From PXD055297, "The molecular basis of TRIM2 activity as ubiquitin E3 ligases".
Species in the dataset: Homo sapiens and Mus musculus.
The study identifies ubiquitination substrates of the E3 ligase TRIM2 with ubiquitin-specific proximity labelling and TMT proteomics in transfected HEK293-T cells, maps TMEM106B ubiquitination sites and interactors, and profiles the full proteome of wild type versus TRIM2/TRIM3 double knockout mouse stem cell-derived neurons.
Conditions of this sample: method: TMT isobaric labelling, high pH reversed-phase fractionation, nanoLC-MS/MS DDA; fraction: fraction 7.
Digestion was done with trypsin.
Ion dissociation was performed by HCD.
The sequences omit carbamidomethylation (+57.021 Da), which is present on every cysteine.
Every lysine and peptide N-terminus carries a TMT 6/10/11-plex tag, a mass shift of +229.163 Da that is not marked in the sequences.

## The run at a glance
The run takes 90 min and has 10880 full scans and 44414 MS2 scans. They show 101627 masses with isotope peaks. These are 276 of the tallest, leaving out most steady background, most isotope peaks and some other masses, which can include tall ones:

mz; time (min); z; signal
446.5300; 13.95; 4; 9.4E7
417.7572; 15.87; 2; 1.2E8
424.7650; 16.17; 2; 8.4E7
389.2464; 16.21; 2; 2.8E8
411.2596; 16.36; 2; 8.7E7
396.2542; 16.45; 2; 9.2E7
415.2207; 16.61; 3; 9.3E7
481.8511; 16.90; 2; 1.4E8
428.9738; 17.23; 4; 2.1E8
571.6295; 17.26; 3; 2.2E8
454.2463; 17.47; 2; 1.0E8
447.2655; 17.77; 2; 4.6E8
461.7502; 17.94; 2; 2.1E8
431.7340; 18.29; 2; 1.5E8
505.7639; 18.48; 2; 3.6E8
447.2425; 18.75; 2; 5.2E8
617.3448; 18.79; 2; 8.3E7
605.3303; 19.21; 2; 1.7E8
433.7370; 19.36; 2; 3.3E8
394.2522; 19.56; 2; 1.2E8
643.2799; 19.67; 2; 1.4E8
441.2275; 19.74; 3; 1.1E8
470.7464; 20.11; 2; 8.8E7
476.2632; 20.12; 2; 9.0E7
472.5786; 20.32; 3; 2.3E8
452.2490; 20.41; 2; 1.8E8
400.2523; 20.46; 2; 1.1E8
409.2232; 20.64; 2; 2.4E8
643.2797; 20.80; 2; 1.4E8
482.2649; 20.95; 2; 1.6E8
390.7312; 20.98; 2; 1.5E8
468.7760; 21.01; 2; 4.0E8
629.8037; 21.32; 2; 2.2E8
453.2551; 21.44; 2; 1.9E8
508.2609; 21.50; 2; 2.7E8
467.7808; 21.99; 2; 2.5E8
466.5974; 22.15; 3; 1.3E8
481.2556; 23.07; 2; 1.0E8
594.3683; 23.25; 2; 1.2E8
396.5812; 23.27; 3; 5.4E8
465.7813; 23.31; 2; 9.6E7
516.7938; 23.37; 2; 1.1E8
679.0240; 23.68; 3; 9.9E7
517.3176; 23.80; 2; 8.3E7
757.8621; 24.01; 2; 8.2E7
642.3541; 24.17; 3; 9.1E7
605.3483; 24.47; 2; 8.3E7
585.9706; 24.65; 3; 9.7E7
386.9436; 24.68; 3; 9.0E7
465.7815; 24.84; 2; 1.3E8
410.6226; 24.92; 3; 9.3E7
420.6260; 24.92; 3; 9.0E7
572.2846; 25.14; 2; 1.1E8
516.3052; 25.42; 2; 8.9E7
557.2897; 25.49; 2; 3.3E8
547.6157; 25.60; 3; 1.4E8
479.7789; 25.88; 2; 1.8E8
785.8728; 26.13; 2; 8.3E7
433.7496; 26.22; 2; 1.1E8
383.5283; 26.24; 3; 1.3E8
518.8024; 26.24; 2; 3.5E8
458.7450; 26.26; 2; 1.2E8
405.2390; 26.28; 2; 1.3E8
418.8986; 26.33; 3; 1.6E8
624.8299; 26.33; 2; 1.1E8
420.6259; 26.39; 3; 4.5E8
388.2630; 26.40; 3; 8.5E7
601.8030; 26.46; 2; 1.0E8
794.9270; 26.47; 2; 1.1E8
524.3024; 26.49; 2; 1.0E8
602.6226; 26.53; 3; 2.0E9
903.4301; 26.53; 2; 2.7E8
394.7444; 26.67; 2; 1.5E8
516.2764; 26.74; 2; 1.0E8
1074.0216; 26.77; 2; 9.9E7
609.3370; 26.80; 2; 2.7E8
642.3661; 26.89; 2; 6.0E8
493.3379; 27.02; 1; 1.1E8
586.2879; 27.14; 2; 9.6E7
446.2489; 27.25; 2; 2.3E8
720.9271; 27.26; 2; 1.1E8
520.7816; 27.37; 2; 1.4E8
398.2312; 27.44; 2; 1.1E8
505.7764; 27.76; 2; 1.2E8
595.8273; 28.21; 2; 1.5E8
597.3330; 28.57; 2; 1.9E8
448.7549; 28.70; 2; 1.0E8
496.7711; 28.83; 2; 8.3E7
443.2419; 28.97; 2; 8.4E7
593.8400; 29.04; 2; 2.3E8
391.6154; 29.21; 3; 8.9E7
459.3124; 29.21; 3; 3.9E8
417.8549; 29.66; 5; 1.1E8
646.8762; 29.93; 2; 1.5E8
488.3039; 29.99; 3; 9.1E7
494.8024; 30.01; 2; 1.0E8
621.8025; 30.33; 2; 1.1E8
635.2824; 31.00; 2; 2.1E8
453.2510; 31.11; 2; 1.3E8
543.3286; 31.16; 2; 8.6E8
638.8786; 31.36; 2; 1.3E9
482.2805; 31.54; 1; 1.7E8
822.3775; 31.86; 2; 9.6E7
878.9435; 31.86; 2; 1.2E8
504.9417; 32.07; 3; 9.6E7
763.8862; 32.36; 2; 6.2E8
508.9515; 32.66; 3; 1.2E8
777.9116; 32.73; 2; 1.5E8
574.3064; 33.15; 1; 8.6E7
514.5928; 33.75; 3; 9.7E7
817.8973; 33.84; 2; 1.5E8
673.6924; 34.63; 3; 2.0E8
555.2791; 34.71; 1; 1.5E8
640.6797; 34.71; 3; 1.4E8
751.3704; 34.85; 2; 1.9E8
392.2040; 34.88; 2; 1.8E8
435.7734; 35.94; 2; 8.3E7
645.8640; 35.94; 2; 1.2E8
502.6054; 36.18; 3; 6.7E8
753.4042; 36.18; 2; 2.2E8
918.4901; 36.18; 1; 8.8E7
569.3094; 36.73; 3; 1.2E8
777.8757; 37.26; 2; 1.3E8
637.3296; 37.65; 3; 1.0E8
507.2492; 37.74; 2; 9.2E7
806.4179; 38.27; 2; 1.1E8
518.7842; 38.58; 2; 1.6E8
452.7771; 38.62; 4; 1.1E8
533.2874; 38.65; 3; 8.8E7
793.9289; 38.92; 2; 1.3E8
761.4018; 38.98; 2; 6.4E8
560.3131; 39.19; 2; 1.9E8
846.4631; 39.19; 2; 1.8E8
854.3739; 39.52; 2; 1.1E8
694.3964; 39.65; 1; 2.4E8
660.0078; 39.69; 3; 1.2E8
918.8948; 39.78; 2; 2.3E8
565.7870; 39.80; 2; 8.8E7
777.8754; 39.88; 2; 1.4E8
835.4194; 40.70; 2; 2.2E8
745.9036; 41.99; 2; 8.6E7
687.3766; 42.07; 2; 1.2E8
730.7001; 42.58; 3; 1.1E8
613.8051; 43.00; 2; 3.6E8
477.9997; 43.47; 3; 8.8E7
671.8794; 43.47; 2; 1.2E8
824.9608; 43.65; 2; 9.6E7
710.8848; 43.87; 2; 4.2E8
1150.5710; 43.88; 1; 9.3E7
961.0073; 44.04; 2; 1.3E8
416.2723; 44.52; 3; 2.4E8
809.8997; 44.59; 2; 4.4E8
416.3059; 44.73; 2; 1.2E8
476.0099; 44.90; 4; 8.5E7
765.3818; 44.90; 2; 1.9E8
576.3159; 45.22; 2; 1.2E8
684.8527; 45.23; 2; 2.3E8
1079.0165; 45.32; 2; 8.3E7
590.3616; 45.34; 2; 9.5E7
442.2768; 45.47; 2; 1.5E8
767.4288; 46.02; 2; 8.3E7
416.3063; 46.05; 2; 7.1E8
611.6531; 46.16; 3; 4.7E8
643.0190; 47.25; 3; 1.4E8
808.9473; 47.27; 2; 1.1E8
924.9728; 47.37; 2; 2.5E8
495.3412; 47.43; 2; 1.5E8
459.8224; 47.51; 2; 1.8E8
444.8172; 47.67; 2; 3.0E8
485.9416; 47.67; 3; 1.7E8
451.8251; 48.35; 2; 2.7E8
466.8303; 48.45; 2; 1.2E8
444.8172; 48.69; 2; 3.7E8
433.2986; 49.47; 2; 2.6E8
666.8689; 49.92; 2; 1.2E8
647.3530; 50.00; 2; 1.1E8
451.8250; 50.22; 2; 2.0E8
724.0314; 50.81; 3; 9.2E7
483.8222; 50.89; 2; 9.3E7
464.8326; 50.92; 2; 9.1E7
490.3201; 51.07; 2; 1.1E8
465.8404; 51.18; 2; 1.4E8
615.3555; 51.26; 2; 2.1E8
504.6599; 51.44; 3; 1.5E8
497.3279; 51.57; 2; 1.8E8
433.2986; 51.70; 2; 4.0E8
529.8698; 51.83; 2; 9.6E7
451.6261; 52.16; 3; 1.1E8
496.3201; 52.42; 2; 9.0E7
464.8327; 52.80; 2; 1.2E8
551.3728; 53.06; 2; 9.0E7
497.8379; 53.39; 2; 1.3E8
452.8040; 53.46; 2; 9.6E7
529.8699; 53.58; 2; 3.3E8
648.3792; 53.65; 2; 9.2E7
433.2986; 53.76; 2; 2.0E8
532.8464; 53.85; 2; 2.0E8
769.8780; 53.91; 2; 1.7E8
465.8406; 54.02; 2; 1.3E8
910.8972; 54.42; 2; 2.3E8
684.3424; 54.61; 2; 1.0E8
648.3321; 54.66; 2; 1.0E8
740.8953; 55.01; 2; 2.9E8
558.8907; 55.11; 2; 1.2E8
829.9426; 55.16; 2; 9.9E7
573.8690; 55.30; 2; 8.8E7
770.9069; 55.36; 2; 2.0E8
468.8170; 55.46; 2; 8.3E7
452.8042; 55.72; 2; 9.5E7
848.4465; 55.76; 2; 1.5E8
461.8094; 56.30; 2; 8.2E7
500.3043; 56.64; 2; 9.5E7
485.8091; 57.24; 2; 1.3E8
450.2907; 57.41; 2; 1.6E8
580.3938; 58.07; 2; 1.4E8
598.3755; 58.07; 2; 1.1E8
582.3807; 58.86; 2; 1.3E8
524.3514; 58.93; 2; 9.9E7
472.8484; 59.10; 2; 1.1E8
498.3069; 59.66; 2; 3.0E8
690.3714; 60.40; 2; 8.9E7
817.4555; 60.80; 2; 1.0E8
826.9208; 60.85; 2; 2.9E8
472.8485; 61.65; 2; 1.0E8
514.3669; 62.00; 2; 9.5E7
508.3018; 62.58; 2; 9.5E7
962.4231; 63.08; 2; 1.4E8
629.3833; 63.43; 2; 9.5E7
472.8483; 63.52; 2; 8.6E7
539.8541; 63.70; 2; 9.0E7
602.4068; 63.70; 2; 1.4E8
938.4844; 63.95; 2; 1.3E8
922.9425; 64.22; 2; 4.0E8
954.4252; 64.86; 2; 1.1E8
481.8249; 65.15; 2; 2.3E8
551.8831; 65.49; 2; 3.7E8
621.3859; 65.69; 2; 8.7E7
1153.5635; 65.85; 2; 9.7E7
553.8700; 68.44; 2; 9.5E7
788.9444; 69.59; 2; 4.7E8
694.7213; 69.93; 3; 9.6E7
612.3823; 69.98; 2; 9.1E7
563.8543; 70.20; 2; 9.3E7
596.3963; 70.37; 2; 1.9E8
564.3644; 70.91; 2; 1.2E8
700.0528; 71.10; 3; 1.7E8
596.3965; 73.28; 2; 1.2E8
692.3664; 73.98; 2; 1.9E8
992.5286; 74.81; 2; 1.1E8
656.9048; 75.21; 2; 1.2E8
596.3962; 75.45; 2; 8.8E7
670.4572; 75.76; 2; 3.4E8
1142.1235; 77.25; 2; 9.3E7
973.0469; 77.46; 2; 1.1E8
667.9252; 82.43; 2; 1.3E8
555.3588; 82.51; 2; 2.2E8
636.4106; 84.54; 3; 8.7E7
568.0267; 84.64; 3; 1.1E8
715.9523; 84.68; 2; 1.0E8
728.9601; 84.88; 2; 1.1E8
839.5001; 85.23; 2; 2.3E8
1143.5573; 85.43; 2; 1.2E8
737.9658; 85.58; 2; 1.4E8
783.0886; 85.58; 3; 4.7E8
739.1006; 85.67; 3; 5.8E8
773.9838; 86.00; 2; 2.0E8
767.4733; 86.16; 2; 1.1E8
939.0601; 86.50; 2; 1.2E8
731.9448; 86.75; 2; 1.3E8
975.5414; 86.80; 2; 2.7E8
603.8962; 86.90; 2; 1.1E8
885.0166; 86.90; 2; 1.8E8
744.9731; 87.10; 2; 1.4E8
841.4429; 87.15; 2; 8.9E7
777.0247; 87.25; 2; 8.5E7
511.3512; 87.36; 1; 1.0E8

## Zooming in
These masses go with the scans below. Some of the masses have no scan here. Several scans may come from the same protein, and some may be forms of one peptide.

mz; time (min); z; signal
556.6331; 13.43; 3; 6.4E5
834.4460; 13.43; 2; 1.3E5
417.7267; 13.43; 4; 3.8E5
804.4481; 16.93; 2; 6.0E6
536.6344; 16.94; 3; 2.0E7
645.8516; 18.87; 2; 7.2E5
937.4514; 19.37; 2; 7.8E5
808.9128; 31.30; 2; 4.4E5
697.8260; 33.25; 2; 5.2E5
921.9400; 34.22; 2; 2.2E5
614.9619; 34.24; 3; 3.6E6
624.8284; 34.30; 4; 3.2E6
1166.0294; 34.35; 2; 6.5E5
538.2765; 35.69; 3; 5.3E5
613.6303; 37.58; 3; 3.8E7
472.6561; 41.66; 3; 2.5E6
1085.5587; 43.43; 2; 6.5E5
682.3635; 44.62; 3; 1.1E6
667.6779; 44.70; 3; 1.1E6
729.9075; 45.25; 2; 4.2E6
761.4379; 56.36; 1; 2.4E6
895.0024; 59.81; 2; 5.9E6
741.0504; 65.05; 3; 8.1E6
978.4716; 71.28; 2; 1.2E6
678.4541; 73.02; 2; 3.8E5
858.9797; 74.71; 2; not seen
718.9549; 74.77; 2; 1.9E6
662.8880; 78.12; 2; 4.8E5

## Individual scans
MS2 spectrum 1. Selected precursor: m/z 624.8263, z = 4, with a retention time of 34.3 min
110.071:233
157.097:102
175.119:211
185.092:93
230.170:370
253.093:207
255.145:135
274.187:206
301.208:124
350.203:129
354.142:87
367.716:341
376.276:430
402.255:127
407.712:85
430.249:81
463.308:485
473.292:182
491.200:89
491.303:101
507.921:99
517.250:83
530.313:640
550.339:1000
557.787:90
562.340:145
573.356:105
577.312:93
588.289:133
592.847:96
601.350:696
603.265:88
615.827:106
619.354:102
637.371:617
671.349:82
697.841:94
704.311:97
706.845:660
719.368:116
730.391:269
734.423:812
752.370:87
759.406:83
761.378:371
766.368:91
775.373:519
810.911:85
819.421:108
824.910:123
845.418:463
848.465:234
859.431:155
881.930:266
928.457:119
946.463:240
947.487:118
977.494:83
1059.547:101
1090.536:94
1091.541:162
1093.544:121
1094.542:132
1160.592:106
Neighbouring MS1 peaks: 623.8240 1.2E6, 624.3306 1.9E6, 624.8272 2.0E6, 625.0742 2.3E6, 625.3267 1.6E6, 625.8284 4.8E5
Annotated peaks: {"550.34": "y(3)", "734.42": "y(5)", "601.35": "b(5)", "706.85": "b(12) 2+", "530.31": "b(4)", "637.37": "y(4)", "775.37": "b(13) 2+", "463.31": "y(2)", "845.42": "b(7)", "376.28": "y(1)", "230.17": "tag ion", "367.72": "y(5) 2+", "730.39": "b(6)", "881.93": "b(15) 2+", "946.46": "b(8)", "848.47": "y(6)", "110.07": "imm. H", "253.09": "internal HD", "473.29": "b(3)", "588.29": "b(15) 3+", "402.26": "b(2)", "301.21": "b(1)", "824.91": "b(14) 2+", "928.46": "b(8)-H2O", "719.37": "y(11) 2+", "1160.59": "b(10)", "573.36": "a(5)", "157.10": "internal PS-CO", "1059.55": "b(9)", "697.84": "b(12)-H2O 2+", "185.09": "internal PS", "766.37": "b(13)-H2O 2+", "491.20": "internal THDH", "354.14": "internal THD", "517.25": "b(13) 3+"}
Sequence: ATAGAEDTLTHDHVNPSSSK (90%)
Source protein: Dual E2 ubiquitin-conjugating enzyme/E3 ubiquitin-protein ligase BIRC6 (Birc6, O88738)

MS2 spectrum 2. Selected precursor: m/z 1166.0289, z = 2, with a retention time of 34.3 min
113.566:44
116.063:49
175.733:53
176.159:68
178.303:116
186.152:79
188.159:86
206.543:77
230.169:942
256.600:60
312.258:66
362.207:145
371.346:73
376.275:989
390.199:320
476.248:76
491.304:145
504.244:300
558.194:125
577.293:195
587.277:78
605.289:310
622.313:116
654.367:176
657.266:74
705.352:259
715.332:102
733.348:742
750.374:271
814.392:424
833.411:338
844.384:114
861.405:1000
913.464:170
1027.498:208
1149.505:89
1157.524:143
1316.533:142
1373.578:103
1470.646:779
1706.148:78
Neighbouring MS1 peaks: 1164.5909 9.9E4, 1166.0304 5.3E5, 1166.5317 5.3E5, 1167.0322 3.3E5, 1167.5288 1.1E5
Annotated peaks: {"861.41": "b(5)", "376.28": "y(1)", "230.17": "tag ion", "1470.65": "y(10)", "733.35": "b(4)", "814.39": "y(4)", "833.41": "a(5)", "390.20": "b(1)", "605.29": "b(3)", "504.24": "b(2)", "705.35": "a(4)", "1027.50": "y(6)", "577.29": "a(3)", "654.37": "y(3)", "913.46": "y(5)", "362.21": "a(1)", "491.30": "y(2)", "1157.52": "precursor-NH3 2+", "558.19": "internal PGCEN", "844.38": "b(5)-NH3", "1373.58": "y(9)", "715.33": "b(4)-H2O", "587.28": "b(3)-H2O", "476.25": "a(2)", "657.27": "internal PGCENV"}
Sequence: CNTQQPGCENVCYDK (99%)
Source protein: Gap junction alpha-1 protein (Gja1, P23242)

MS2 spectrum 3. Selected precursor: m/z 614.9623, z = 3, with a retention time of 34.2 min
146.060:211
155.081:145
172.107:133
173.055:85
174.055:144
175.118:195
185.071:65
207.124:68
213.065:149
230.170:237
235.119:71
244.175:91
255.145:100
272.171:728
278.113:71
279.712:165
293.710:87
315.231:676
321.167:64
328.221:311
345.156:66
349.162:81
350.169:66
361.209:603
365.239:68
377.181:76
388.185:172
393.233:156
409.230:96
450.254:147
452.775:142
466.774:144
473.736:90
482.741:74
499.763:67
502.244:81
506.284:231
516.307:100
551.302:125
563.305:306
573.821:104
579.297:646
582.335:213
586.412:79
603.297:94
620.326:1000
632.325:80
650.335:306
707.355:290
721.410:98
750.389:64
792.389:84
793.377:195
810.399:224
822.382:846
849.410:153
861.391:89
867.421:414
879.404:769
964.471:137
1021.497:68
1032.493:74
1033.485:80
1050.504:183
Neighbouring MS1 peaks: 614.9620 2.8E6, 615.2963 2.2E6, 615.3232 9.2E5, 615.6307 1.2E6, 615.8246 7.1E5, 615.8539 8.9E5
Annotated peaks: {"620.33": "y(6)", "822.38": "b(6)", "879.40": "b(7)", "272.17": "y(2)", "579.30": "b(3)", "867.42": "y(8)", "563.31": "y(5)", "650.34": "b(4)", "707.36": "b(5)", "230.17": "tag ion", "506.28": "y(4)", "810.40": "y(7)", "793.38": "y(7)-NH3", "175.12": "y(1)", "393.23": "b(1)", "450.25": "b(2)", "155.08": "internal GP", "964.47": "y(9)", "551.30": "a(3)", "255.15": "y(2)-NH3", "409.23": "y(3)", "603.30": "y(6)-NH3", "861.39": "b(7)-H2O", "173.06": "internal GD", "349.16": "internal GGPH", "1033.49": "b(9)", "632.33": "b(4)-H2O", "482.74": "y(9) 2+", "235.12": "internal PH", "1021.50": "y(10)", "207.12": "internal PH-CO", "365.24": "a(1)", "345.16": "internal PGW(kyn)"}
Sequence: YGEAGDGPGW(kyn)GGPHPR (90%)
Source protein: Valine--tRNA ligase (Vars1, Q9Z1Q9)

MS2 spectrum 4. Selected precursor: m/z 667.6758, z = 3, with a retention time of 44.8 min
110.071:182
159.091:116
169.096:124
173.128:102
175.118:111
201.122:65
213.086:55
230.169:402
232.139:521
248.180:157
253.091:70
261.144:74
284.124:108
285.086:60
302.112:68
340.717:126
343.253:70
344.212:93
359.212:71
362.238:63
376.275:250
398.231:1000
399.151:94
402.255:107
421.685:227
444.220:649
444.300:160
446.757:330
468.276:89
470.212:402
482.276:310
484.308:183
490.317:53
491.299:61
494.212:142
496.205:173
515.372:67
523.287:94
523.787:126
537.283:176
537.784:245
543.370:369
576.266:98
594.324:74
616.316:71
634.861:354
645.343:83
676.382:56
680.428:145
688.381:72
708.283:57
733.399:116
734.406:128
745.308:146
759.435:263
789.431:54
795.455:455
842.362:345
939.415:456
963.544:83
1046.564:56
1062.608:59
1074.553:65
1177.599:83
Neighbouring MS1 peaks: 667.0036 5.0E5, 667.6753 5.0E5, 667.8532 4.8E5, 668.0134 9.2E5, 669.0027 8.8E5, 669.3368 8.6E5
Annotated peaks: {"398.23": "b(5) 2+", "444.22": "y(4)", "232.14": "y(2)", "939.42": "y(9)", "795.46": "b(5)", "230.17": "tag ion", "470.21": "y(9) 2+", "543.37": "b(3)", "842.36": "y(8)", "446.76": "b(6) 2+", "482.28": "b(7) 2+", "421.69": "y(8) 2+", "110.07": "imm. H", "496.21": "internal PPGED", "444.30": "b(2)", "745.31": "y(7)", "680.43": "b(4)", "340.72": "b(4) 2+", "169.10": "internal PA", "175.12": "y(1)", "284.12": "internal DPA", "173.13": "internal TV-CO", "399.15": "internal PGED", "963.54": "b(7)", "253.09": "internal HD", "343.25": "b(1)", "515.37": "a(3)", "201.12": "internal TV", "1062.61": "b(8)", "213.09": "internal DP"}
Sequence: ITVHDPAVPPGEDPDGR (99%)
Source protein: Valine--tRNA ligase (Vars1, Q9Z1Q9)

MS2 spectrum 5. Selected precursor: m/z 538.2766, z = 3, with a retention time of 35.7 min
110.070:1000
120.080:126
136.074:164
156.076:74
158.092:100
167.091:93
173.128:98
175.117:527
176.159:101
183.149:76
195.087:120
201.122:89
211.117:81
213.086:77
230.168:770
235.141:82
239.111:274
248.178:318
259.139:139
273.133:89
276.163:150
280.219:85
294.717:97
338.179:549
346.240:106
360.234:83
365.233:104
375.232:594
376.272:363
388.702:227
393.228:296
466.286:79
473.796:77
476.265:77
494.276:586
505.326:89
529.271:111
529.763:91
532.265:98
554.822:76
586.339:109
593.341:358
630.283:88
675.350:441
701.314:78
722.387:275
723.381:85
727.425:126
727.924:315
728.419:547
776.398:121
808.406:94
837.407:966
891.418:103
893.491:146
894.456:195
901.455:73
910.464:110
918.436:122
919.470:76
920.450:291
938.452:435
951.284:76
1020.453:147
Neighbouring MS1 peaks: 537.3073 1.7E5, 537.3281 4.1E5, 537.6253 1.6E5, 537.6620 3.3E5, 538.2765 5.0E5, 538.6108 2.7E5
Annotated peaks: {"110.07": "imm. H", "837.41": "b(5)", "230.17": "tag ion", "375.23": "y(3)", "494.28": "b(2)", "338.18": "y(5) 2+", "175.12": "y(1)", "675.35": "y(5)", "938.45": "b(6)", "593.34": "b(3)", "393.23": "b(1)", "920.45": "b(6)-H2O", "722.39": "b(4)", "239.11": "internal TH", "388.70": "y(6) 2+", "136.07": "imm. Y", "276.16": "y(2)", "1020.45": "y(8)", "259.14": "y(2)-NH3", "776.40": "y(6)", "910.46": "a(6)", "365.23": "a(1)", "891.42": "y(7)", "158.09": "y(1)-NH3", "173.13": "internal TV-CO", "532.27": "precursor-H2O 3+", "201.12": "internal TV", "211.12": "internal TH-CO", "466.29": "a(2)", "476.27": "b(2)-H2O"}
Sequence: YTVEDTHYVTR (99%)
Source protein: Protein flightless-1 homolog (Flii, Q9JJ28)

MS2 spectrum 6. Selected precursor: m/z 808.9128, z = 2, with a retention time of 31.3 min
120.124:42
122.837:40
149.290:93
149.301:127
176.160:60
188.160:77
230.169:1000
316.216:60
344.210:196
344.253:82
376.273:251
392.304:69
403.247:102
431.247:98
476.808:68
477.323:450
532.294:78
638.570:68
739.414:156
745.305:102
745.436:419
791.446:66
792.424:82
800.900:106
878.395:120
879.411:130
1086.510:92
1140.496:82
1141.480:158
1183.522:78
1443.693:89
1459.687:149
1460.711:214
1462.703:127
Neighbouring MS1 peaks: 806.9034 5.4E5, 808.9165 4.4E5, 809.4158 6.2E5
Annotated peaks: {"230.17": "tag ion", "477.32": "y(2)", "376.27": "y(1)", "344.21": "b(1)", "739.41": "y(4)", "878.40": "b(7)", "403.25": "a(2)", "431.25": "b(2)", "1140.50": "b(9)", "532.29": "b(3)", "316.22": "a(1)"}
Sequence: NSTSGSDFDTK (99%)
Source protein: Transcriptional regulator ATRX (Atrx, Q61687)

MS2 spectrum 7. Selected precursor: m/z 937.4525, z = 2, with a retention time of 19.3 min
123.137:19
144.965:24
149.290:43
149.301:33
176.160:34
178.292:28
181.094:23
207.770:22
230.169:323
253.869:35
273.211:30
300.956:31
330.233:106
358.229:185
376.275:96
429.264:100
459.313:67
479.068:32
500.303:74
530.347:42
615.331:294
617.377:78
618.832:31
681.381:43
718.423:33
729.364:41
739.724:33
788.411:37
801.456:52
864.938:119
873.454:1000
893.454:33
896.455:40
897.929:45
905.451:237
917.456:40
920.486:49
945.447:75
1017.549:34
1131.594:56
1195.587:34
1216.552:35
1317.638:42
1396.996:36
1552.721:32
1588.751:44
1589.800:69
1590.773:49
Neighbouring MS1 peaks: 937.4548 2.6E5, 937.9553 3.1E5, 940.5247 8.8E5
Annotated peaks: {"230.17": "tag ion", "615.33": "b(4)", "905.45": "precursor-CH4SO 2+", "358.23": "b(1)", "330.23": "a(1)", "429.26": "b(2)", "376.28": "y(1)", "945.45": "b(7)", "500.30": "b(3)", "459.31": "y(2)-CH4SO", "681.38": "y(4)", "530.35": "y(3)-CH4SO", "917.46": "a(7)", "1195.59": "y(9)-CH4SO"}
Sequence: QAADNSEM(ox)TSAM(ox)K (99%)
Source protein: Transcriptional regulator ATRX (Atrx, Q61687)

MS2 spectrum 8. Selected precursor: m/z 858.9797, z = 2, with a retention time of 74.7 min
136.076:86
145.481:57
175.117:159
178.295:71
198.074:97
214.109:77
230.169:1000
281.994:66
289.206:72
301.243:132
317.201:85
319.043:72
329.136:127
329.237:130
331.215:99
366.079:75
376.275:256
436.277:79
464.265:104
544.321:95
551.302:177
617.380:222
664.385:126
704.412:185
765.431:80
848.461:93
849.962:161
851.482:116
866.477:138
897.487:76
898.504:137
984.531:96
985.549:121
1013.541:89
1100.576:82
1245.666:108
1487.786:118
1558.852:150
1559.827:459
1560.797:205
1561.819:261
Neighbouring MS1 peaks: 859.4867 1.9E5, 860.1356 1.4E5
Annotated peaks: {"230.17": "tag ion", "376.28": "y(1)", "617.38": "y(4)", "704.41": "y(5)", "551.30": "b(3)", "866.48": "b(6)", "664.39": "b(4)", "985.55": "a(7)", "851.48": "y(6)", "464.27": "b(2)", "848.46": "b(6)-H2O", "1013.54": "b(7)", "317.20": "b(1)", "1100.58": "b(8)", "765.43": "b(5)", "436.28": "a(2)", "289.21": "a(1)"}
Sequence: SFSLTTFSPSGK (99%)
Source protein: Proteasome subunit alpha type-2 (Psma2, P49722)

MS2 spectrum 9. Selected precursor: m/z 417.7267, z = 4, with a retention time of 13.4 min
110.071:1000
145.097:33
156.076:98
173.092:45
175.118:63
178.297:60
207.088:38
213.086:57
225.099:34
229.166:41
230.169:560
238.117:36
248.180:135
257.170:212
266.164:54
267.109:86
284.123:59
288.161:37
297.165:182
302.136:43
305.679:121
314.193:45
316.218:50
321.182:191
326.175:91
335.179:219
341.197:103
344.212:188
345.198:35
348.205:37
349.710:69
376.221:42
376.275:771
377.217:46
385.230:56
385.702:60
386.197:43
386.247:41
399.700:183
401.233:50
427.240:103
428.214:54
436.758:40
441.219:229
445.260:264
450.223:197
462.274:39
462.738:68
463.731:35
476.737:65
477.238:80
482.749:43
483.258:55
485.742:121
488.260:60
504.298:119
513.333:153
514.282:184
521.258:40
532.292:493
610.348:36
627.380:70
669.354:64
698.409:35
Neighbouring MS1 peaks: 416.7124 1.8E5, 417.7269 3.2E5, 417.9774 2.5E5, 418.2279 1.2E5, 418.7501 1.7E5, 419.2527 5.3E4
Annotated peaks: {"110.07": "imm. H", "376.28": "y(1)", "230.17": "tag ion", "532.29": "b(3)", "445.26": "b(2)", "441.22": "b(6)-H2O 2+", "335.18": "b(4) 2+", "257.17": "y(2) 2+", "450.22": "b(6) 2+", "344.21": "b(1)", "514.28": "b(3)-H2O", "399.70": "b(5) 2+", "513.33": "y(2)", "305.68": "y(3)-NH3 2+", "485.74": "b(7) 2+", "504.30": "a(3)", "427.24": "y(6)-NH3 2+", "341.20": "y(4)-NH3 2+", "326.18": "b(4)-H2O 2+", "267.11": "internal HE", "627.38": "y(3)", "349.71": "y(4) 2+", "476.74": "b(7)-H2O 2+", "669.35": "b(4)", "284.12": "internal ETA-H2O", "385.23": "y(5) 2+", "316.22": "a(1)", "314.19": "y(3) 2+", "173.09": "internal TA", "302.14": "internal ETA", "521.26": "b(8) 2+", "207.09": "internal SH-H2O", "610.35": "y(3)-NH3", "698.41": "y(4)", "225.10": "internal SH", "145.10": "internal TA-CO"}
Sequence: NTSHETAANHK (99%)
Source protein: Dual E2 ubiquitin-conjugating enzyme/E3 ubiquitin-protein ligase BIRC6 (Birc6, O88738)

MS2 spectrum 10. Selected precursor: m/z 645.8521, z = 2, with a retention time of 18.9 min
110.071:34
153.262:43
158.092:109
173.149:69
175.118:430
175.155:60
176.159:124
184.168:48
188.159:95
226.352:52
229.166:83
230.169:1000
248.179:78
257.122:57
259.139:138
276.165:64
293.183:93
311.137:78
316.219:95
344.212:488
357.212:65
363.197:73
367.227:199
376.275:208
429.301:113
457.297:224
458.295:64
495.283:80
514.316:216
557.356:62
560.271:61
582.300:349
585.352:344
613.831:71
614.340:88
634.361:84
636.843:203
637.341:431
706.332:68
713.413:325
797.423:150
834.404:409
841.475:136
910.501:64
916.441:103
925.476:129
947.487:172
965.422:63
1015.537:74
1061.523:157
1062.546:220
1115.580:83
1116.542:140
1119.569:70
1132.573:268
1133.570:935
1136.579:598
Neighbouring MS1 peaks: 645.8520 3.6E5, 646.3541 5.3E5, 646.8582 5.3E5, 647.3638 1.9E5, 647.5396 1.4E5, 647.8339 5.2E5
Annotated peaks: {"230.17": "tag ion", "344.21": "b(1)", "637.34": "precursor-NH3 2+", "175.12": "y(1)", "834.40": "y(8)", "585.35": "b(4)", "713.41": "b(5)", "457.30": "b(2)", "514.32": "b(3)", "636.84": "precursor-H2O 2+", "947.49": "y(9)", "259.14": "y(2)-NH3", "841.48": "b(6)", "429.30": "a(2)", "158.09": "y(1)-NH3", "316.22": "a(1)", "1015.54": "b(8)", "363.20": "y(3)", "276.17": "y(2)", "910.50": "b(7)-H2O", "557.36": "a(4)", "560.27": "y(5)-H2O", "257.12": "internal QQ"}
Sequence: NLGAQQSSTR (99%)
Source protein: Dual E2 ubiquitin-conjugating enzyme/E3 ubiquitin-protein ligase BIRC6 (Birc6, O88738)

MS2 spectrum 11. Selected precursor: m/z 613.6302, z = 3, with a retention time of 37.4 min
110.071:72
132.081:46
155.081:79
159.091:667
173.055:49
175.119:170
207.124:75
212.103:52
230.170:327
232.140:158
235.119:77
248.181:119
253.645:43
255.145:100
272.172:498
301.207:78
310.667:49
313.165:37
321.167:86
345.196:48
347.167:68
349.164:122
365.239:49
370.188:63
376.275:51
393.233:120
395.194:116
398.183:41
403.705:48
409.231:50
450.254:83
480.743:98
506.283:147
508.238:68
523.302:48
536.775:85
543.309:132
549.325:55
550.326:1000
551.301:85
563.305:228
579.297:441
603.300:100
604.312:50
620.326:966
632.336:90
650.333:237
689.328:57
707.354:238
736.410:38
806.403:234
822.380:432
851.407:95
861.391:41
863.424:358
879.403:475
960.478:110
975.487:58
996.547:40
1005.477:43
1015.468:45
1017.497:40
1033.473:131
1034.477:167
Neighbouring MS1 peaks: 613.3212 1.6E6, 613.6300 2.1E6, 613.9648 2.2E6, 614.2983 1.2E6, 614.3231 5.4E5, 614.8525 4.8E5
Relative to scan 3, the neutral mass is about 4.00 Da lighter. The peaks in common include that scan's b(7), b(9), y(1), y(2), y(3), y(4), y(5) and y(6). Moved by the same mass, divided by the ion's charge: that scan's y(7) to 806.40, y(8) to 863.42, y(9) to 960.48, y(9) 2+ to 480.74, y(10) to 1017.50.
Annotated peaks: {"620.33": "y(6)", "159.09": "imm. W", "272.17": "y(2)", "879.40": "b(7)", "579.30": "b(3)", "822.38": "b(6)", "863.42": "y(8)", "230.17": "tag ion", "707.35": "b(5)", "650.33": "b(4)", "806.40": "y(7)", "563.31": "y(5)", "175.12": "y(1)", "1034.48": "b(9) M+1", "506.28": "y(4)", "1033.47": "b(9)", "349.16": "internal GGPH", "393.23": "b(1)", "395.19": "y(7)-NH3 2+", "960.48": "y(9)", "603.30": "y(6)-NH3", "255.15": "y(2)-NH3", "480.74": "y(9) 2+", "851.41": "a(7)", "551.30": "a(3)", "450.25": "b(2)", "155.08": "internal GP", "235.12": "internal PH", "207.12": "internal PH-CO", "110.07": "imm. H", "212.10": "internal GPG", "409.23": "y(3)", "173.06": "internal GD", "365.24": "a(1)", "310.67": "y(6) 2+", "403.71": "y(7) 2+", "1015.47": "b(9)-H2O", "253.65": "y(4) 2+", "1005.48": "a(9)", "398.18": "internal GPGW", "861.39": "b(7)-H2O", "1017.50": "y(10)"}
Sequence: YGEAGDGPGWGGPHPR (99%)
Source protein: Valine--tRNA ligase (Vars1, Q9Z1Q9)

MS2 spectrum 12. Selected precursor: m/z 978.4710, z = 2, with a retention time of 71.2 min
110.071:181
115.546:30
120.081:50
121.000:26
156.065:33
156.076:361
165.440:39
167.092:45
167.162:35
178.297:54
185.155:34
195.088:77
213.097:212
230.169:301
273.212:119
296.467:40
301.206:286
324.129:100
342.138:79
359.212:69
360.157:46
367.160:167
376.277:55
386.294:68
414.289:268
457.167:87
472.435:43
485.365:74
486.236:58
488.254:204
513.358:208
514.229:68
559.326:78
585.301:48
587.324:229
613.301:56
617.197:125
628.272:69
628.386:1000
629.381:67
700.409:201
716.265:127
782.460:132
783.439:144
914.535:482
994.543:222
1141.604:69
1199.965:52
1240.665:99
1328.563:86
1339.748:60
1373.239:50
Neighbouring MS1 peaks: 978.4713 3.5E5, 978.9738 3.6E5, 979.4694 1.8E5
Annotated peaks: {"628.39": "b(4)", "156.08": "y(1)", "230.17": "tag ion", "301.21": "b(1)", "414.29": "b(2)", "994.54": "b(8)", "213.10": "y(2)", "513.36": "b(3)", "110.07": "imm. H", "367.16": "internal DPGP", "782.46": "b(6)", "716.27": "y(6)", "617.20": "y(5)", "273.21": "a(1)", "324.13": "y(3)-H2O", "1240.67": "b(10)", "457.17": "y(4)", "1328.56": "y(12)", "342.14": "y(3)", "195.09": "y(2)-H2O", "485.37": "a(3)", "1141.60": "b(9)", "514.23": "internal PGPDF", "386.29": "a(2)", "1339.75": "b(11)", "613.30": "internal PGPDFV", "120.08": "imm. F", "360.16": "internal PDF"}
Sequence: ALVDPGPDFVVCDEGH (99%)
Source protein: Transcriptional regulator ATRX (Atrx, Q61687)

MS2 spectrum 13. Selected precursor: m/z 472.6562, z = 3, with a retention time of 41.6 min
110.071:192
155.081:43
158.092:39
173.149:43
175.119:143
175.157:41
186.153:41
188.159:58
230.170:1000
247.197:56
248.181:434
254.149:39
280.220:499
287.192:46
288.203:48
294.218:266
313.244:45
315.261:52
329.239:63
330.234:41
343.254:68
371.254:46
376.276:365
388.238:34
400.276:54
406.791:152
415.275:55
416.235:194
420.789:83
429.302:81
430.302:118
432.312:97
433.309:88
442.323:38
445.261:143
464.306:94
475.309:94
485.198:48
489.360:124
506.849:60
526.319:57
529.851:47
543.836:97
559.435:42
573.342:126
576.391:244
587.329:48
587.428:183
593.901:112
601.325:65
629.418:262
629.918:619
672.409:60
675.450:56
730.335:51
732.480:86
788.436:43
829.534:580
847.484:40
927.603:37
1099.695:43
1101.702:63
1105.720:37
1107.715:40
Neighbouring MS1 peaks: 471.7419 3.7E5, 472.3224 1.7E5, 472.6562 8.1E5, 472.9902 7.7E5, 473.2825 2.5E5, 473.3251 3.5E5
Annotated peaks: {"230.17": "tag ion", "829.53": "y(6)", "376.28": "y(1)", "294.22": "b(1) 2+", "576.39": "y(3)", "587.43": "b(1)", "489.36": "y(2)", "464.31": "b(5) 2+", "732.48": "y(5)", "420.79": "b(4) 2+", "415.28": "y(6) 2+", "371.25": "b(3) 2+", "559.44": "a(1)", "254.15": "internal PGV", "927.60": "b(5)"}
Sequence: KPGVSLK (99%)
Source protein: Zinc finger CCCH domain-containing protein 11A (Zc3h11a, Q6NZF1)

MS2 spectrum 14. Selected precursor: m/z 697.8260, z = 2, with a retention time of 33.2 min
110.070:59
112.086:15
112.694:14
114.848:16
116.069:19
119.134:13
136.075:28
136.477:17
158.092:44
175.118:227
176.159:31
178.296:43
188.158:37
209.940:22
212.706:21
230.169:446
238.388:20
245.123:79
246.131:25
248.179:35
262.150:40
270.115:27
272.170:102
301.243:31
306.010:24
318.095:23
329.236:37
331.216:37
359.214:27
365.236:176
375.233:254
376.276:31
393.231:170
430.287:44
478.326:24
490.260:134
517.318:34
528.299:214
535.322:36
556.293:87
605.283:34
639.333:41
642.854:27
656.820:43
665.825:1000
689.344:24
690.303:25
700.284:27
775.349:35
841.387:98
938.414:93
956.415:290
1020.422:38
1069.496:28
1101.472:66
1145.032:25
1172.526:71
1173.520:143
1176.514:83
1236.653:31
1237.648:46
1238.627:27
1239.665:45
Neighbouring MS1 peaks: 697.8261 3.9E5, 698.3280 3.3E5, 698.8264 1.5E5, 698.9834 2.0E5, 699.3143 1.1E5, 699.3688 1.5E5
Annotated peaks: {"665.83": "precursor-CH4SO 2+", "230.17": "tag ion", "956.42": "b(6)-CH4SO", "375.23": "y(3)", "175.12": "y(1)", "528.30": "a(2)", "365.24": "a(1)", "393.23": "b(1)", "490.26": "y(4)", "841.39": "b(5)-CH4SO", "938.41": "y(8)-CH4SO", "556.29": "b(2)", "245.12": "y(2)-NH3", "158.09": "y(1)-NH3", "639.33": "b(3)-CH4SO", "262.15": "y(2)", "1020.42": "b(6)", "775.35": "y(7)-CH4SO", "605.28": "y(5)", "136.08": "imm. Y", "1069.50": "b(7)-CH4SO", "112.09": "imm. R-NH3"}
Sequence: YYM(ox)SDDISR (99%)
Source protein: Transcriptional regulator ATRX (Atrx, Q61687)

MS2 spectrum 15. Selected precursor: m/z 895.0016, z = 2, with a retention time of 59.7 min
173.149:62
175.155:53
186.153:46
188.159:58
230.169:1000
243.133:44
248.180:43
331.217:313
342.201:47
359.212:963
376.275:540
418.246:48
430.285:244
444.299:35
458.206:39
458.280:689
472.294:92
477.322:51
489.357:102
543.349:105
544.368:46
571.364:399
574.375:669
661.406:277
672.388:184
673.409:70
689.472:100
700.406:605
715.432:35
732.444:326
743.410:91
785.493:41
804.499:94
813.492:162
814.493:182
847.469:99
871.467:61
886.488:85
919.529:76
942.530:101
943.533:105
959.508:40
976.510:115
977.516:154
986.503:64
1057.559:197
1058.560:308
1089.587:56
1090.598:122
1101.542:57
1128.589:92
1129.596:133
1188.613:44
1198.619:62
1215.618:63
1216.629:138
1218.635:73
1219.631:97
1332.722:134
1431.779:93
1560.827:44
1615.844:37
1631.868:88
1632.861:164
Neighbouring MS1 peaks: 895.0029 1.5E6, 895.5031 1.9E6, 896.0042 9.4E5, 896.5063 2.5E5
Annotated peaks: {"230.17": "tag ion", "359.21": "b(1)", "458.28": "b(2)", "574.38": "y(3)", "700.41": "b(4)", "376.28": "y(1)", "571.36": "b(3)", "732.44": "y(5)", "331.22": "a(1)", "661.41": "y(4)", "430.29": "a(2)", "1057.56": "b(7)", "813.49": "b(5)", "976.51": "y(7)", "943.53": "b(6) M+1", "942.53": "b(6)", "847.47": "y(6)", "1219.63": "y(9) M+1", "1128.59": "b(8)", "886.49": "precursor-NH3 2+", "1218.64": "y(9)", "1215.62": "b(9)", "1089.59": "y(8)", "477.32": "y(2)", "342.20": "internal VIE", "243.13": "internal IE", "785.49": "a(5)"}
Sequence: EVIEIEDASPTK (99%)
Source protein: Transcriptional regulator ATRX (Atrx, Q61687)
Probable co-eluting peptide: ELAEAQDDSILK, charge 2, m/z 895.50; its peaks: b(2) 472.29, y(2) 489.36, y(4) 689.47, b(5) 743.41, y(5) 804.50, b(6) 871.47, y(6) 919.53, b(7) 986.50, y(11) 1431.78

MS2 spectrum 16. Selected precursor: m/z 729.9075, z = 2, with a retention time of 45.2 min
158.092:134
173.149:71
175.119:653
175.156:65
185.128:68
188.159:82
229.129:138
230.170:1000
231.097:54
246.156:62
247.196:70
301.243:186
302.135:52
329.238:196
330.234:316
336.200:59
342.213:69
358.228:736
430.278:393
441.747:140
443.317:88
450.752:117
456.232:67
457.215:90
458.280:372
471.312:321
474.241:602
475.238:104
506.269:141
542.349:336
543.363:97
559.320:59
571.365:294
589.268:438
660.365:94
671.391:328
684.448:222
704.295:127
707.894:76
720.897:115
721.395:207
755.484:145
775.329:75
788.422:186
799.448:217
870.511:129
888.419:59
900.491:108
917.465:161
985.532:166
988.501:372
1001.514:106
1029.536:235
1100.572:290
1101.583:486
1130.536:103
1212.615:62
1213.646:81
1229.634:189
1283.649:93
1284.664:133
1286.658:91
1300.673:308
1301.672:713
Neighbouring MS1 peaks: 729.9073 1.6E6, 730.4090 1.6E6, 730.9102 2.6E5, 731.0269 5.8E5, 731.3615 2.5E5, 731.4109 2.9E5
Annotated peaks: {"230.17": "tag ion", "358.23": "b(1)", "175.12": "y(1)", "1101.58": "y(10)", "430.28": "y(4)", "988.50": "y(9)", "542.35": "b(3)", "671.39": "b(4)", "471.31": "b(2)", "330.23": "a(1)", "1100.57": "b(8)", "1029.54": "b(7)", "799.45": "b(5)", "721.40": "precursor-NH3 2+", "788.42": "y(7)", "917.47": "y(8)", "229.13": "y(2)-NH3", "158.09": "y(1)-NH3", "720.90": "precursor-H2O 2+", "900.49": "b(6)", "660.37": "y(6)", "443.32": "a(2)", "1213.65": "b(9)", "342.21": "y(3)-NH3", "185.13": "internal LA", "246.16": "y(2)", "559.32": "y(5)", "231.10": "internal TE", "302.14": "internal TEA"}
Sequence: QLAEQTEALAR (99%)
Source protein: E3 ubiquitin-protein ligase TRIM35 (Trim35, Q8C006)

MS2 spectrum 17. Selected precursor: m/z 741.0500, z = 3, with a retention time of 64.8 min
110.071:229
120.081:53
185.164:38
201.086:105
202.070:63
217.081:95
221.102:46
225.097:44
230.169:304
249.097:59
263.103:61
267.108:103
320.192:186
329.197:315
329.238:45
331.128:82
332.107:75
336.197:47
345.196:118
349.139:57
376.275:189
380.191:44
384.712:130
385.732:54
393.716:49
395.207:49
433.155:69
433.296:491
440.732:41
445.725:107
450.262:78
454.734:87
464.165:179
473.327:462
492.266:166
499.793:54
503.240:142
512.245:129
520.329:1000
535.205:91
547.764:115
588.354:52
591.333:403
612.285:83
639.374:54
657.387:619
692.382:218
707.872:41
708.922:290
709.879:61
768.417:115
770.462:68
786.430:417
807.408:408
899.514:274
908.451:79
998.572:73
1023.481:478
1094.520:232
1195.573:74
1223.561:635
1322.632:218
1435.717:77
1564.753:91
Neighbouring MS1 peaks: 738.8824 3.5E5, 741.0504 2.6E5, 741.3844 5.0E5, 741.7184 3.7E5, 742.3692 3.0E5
Annotated peaks: {"520.33": "y(3)", "1223.56": "b(9)", "657.39": "y(4)", "433.30": "y(2)", "1023.48": "b(7)", "786.43": "y(5)", "807.41": "b(5)", "591.33": "b(3)", "329.20": "y(4) 2+", "230.17": "tag ion", "899.51": "y(6)", "1094.52": "b(8)", "110.07": "imm. H", "1322.63": "b(10)", "692.38": "b(4)", "376.28": "y(1)", "320.19": "y(4)-H2O 2+", "492.27": "b(2)", "384.71": "y(5)-H2O 2+", "345.20": "b(1)", "768.42": "y(5)-H2O", "201.09": "internal AE", "267.11": "internal EH", "217.08": "internal TD", "1564.75": "b(12)", "908.45": "b(6)", "450.26": "y(6) 2+", "1435.72": "b(11)", "332.11": "internal DTD", "1195.57": "a(9)", "998.57": "y(7)", "433.16": "internal TDTD", "249.10": "internal EH-H2O", "639.37": "y(4)-H2O", "499.79": "y(7) 2+", "120.08": "imm. F", "393.72": "y(5) 2+", "380.19": "internal LEH", "225.10": "internal HS", "707.87": "y(11) 2+"}
Sequence: DFVTDTDAEVLEHSGK (99%)
Source protein: Transcriptional regulator ATRX (Atrx, Q61687)

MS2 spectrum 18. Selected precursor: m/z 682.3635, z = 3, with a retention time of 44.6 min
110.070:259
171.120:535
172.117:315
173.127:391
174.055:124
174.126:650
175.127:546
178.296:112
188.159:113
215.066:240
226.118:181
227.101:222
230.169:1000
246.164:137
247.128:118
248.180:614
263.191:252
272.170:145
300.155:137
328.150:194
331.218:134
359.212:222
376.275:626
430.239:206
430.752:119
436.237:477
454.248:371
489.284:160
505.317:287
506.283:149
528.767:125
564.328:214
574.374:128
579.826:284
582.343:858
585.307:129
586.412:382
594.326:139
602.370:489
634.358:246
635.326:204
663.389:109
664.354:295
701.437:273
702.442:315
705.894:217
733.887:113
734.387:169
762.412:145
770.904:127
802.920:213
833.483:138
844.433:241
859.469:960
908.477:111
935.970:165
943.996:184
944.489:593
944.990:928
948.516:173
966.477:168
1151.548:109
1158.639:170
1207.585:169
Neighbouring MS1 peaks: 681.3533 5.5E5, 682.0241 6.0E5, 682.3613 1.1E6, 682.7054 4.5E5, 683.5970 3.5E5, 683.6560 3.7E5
Annotated peaks: no assignments
Sequence: none found

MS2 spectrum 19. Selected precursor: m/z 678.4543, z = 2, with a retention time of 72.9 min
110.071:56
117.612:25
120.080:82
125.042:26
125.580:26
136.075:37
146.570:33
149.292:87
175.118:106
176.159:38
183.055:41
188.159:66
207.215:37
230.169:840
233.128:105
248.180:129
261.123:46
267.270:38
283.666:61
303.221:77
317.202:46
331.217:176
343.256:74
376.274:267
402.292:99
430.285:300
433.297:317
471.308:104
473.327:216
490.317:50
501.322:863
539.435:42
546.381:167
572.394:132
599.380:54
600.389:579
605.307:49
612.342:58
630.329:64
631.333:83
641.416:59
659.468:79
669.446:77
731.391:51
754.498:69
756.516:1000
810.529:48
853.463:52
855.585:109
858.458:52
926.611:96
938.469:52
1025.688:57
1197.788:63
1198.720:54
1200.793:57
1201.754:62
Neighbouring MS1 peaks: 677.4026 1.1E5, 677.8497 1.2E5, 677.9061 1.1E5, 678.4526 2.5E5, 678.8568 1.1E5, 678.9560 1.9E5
Annotated peaks: {"756.52": "y(5)", "501.32": "b(3)", "230.17": "tag ion", "600.39": "b(4)", "430.29": "b(2)", "376.27": "y(1)", "473.33": "a(3)", "546.38": "y(3)", "572.39": "a(4)", "855.59": "y(6)", "402.29": "a(2)", "926.61": "y(7)", "659.47": "y(4)", "669.45": "precursor-H2O 2+", "810.53": "b(6)", "317.20": "b(1)"}
Sequence: SLAVPIVAK (99%)
Source protein: Titin (TTN, Q8WZ42, Homo sapiens)

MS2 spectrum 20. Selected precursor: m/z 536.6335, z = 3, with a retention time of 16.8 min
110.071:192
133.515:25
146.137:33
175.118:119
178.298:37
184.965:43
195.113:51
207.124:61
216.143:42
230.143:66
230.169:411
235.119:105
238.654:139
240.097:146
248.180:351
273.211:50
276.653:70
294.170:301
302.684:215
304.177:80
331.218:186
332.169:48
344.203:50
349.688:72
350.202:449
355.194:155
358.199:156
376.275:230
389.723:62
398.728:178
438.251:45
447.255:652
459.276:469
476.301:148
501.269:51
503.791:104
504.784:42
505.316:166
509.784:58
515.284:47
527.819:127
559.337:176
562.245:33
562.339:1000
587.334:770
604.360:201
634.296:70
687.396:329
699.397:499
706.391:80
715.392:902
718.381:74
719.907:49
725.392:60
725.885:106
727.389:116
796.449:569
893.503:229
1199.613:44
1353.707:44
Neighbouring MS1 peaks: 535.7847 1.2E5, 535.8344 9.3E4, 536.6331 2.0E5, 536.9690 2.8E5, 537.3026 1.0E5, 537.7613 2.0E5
Annotated peaks: {"562.34": "y(3)", "715.39": "b(4)", "587.33": "b(3)", "447.26": "y(6) 2+", "796.45": "y(5)", "699.40": "y(4)", "459.28": "b(2)", "350.20": "y(4) 2+", "230.17": "tag ion", "687.40": "a(4)", "376.28": "y(1)", "893.50": "y(6)", "110.07": "imm. H", "331.22": "b(1)", "398.73": "y(5) 2+", "559.34": "a(3)", "505.32": "y(2)", "235.12": "internal PH", "389.72": "y(5)-H2O 2+", "207.12": "internal PH-CO", "195.11": "internal PP", "332.17": "internal PPH", "438.25": "y(6)-H2O 2+"}
Sequence: TQQQPPHGEK (99%)
Source protein: Valine--tRNA ligase (Vars1, Q9Z1Q9)

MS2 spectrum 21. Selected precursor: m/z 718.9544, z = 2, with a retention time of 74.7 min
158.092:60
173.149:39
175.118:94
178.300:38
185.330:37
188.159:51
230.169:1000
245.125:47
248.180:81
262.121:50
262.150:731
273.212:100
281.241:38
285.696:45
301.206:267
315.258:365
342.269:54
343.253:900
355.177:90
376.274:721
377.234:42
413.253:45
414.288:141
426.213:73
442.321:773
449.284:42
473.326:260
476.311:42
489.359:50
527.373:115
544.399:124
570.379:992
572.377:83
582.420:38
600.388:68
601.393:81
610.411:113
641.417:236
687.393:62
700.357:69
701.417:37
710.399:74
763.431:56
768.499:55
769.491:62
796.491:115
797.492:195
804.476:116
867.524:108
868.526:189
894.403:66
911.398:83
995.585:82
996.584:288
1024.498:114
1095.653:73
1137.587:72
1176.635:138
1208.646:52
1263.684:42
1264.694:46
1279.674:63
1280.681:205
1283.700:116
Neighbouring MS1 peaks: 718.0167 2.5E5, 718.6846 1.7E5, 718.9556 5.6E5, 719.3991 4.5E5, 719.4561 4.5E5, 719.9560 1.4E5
Annotated peaks: {"230.17": "tag ion", "570.38": "y(3)", "343.25": "b(1)", "442.32": "b(2)", "376.27": "y(1)", "315.26": "a(1)", "473.33": "y(2)", "641.42": "y(4)", "796.49": "b(5)", "610.41": "b(4)", "867.52": "b(6)", "355.18": "internal PAW", "995.59": "y(7)", "426.21": "internal PAWA", "768.50": "a(5)"}
Sequence: IVPAWAPPK (99%)
Source protein: Large ribosomal subunit protein mL45 (Mrpl45, Q9D0Q7)

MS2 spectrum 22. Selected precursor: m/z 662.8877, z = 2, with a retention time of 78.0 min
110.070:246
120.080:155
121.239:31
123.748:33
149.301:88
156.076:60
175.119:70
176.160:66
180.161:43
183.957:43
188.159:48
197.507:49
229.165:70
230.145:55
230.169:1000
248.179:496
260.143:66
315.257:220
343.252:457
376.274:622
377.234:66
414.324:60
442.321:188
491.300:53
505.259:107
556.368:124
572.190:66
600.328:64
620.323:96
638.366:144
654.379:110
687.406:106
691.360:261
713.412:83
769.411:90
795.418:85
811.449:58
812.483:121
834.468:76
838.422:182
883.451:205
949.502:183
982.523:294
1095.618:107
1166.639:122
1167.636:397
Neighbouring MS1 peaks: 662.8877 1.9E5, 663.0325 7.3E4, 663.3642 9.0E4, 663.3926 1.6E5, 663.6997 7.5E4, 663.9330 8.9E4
Annotated peaks: {"230.17": "tag ion", "376.27": "y(1)", "343.25": "b(1)", "982.52": "y(6)", "315.26": "a(1)", "883.45": "y(5)", "442.32": "b(2)", "949.50": "b(6)", "120.08": "imm. F", "638.37": "y(3)", "556.37": "b(3)", "654.38": "precursor-NH3 2+", "687.41": "b(4)", "769.41": "y(4)", "834.47": "b(5)", "414.32": "a(2)", "491.30": "y(2)"}
Sequence: LVNMFDK (99%)
Source protein: Chaperone Ric-8A (Ric8a, Q3TIR3)

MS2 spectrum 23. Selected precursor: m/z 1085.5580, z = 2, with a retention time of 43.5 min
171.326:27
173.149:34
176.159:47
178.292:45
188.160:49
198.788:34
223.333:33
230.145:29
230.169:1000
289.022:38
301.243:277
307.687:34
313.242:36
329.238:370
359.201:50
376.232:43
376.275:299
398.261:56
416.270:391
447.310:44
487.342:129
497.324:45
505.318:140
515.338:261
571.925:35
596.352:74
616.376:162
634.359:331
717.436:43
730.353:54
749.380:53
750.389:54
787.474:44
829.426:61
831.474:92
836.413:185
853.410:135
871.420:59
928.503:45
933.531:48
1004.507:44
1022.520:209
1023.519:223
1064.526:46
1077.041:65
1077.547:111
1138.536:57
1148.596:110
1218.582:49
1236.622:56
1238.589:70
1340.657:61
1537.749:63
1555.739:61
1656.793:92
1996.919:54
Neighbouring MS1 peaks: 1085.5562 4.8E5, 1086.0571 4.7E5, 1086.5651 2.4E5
Annotated peaks: {"230.17": "tag ion", "416.27": "b(2)", "329.24": "b(1)", "634.36": "y(3)", "376.28": "y(1)", "301.24": "a(1)", "515.34": "b(3)", "1023.52": "y(7) M+1", "1022.52": "y(7)", "836.41": "y(5)", "505.32": "y(2)", "487.34": "a(3)", "1077.55": "precursor-NH3 2+ M+1", "1148.60": "b(9)", "831.47": "b(6)", "1238.59": "y(9)", "1077.04": "precursor-NH3 2+", "398.26": "b(2)-H2O", "749.38": "y(4)", "497.32": "b(3)-H2O", "1004.51": "y(7)-H2O", "717.44": "b(5)"}
Sequence: VSVTTNTTDSVSDEEK (99%)
Source protein: Dual E2 ubiquitin-conjugating enzyme/E3 ubiquitin-protein ligase BIRC6 (Birc6, O88738)

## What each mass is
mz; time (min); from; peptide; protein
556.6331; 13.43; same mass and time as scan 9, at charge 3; NTSHETAANHK; Birc6
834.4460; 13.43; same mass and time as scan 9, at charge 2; NTSHETAANHK; Birc6
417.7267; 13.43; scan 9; NTSHETAANHK; Birc6
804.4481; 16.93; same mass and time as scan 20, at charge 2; TQQQPPHGEK; Vars1
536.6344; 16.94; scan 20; TQQQPPHGEK; Vars1
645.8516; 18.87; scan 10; NLGAQQSSTR; Birc6
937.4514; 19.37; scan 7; QAADNSEM(ox)TSAM(ox)K; Atrx
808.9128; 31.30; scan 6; NSTSGSDFDTK; Atrx
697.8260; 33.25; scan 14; YYM(ox)SDDISR; Atrx
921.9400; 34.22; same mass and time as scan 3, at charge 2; YGEAGDGPGW(kyn)GGPHPR; Vars1
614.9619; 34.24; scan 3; YGEAGDGPGW(kyn)GGPHPR; Vars1
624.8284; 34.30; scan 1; ATAGAEDTLTHDHVNPSSSK; Birc6
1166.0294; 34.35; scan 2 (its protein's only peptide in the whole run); CNTQQPGCENVCYDK; Gja1 (rests on one peptide)
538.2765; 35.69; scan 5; YTVEDTHYVTR; Flii
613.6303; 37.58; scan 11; YGEAGDGPGWGGPHPR; Vars1
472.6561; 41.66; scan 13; KPGVSLK; Zc3h11a
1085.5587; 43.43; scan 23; VSVTTNTTDSVSDEEK; Birc6
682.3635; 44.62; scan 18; unassigned; -
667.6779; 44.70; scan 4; ITVHDPAVPPGEDPDGR; Vars1
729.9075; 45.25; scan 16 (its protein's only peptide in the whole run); QLAEQTEALAR; Trim35 (rests on one peptide)
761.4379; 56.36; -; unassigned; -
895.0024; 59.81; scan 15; EVIEIEDASPTK; Atrx
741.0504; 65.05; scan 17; DFVTDTDAEVLEHSGK; Atrx
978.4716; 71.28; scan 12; ALVDPGPDFVVCDEGH; Atrx
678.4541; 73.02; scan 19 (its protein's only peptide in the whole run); SLAVPIVAK; TTN (rests on one peptide)
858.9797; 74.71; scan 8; SFSLTTFSPSGK; Psma2
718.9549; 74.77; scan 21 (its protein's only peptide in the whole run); IVPAWAPPK; Mrpl45 (rests on one peptide)
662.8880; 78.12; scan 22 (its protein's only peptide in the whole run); LVNMFDK; Ric8a (rests on one peptide)

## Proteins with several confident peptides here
- Scans 1, 9, 10 and 23: 4 peptides of Dual E2 ubiquitin-conjugating enzyme/E3 ubiquitin-protein ligase BIRC6 (Birc6, O88738). These scans cover residues 205-215, 2967-2982, 3753-3762 and 4855-4874 of its 4882 residues.
- Scans 3, 4, 11 and 20: 3 peptides of Valine--tRNA ligase (Vars1, Q9Z1Q9). These scans cover residues 24-39, 253-262 and 735-751 of its 1263 residues.
- Scans 6, 7, 12, 14, 15 and 17: 6 peptides of Transcriptional regulator ATRX (Atrx, Q61687). These scans cover residues 202-210, 377-389, 765-775, 1504-1515, 1692-1707 and 1987-2002 of its 2476 residues.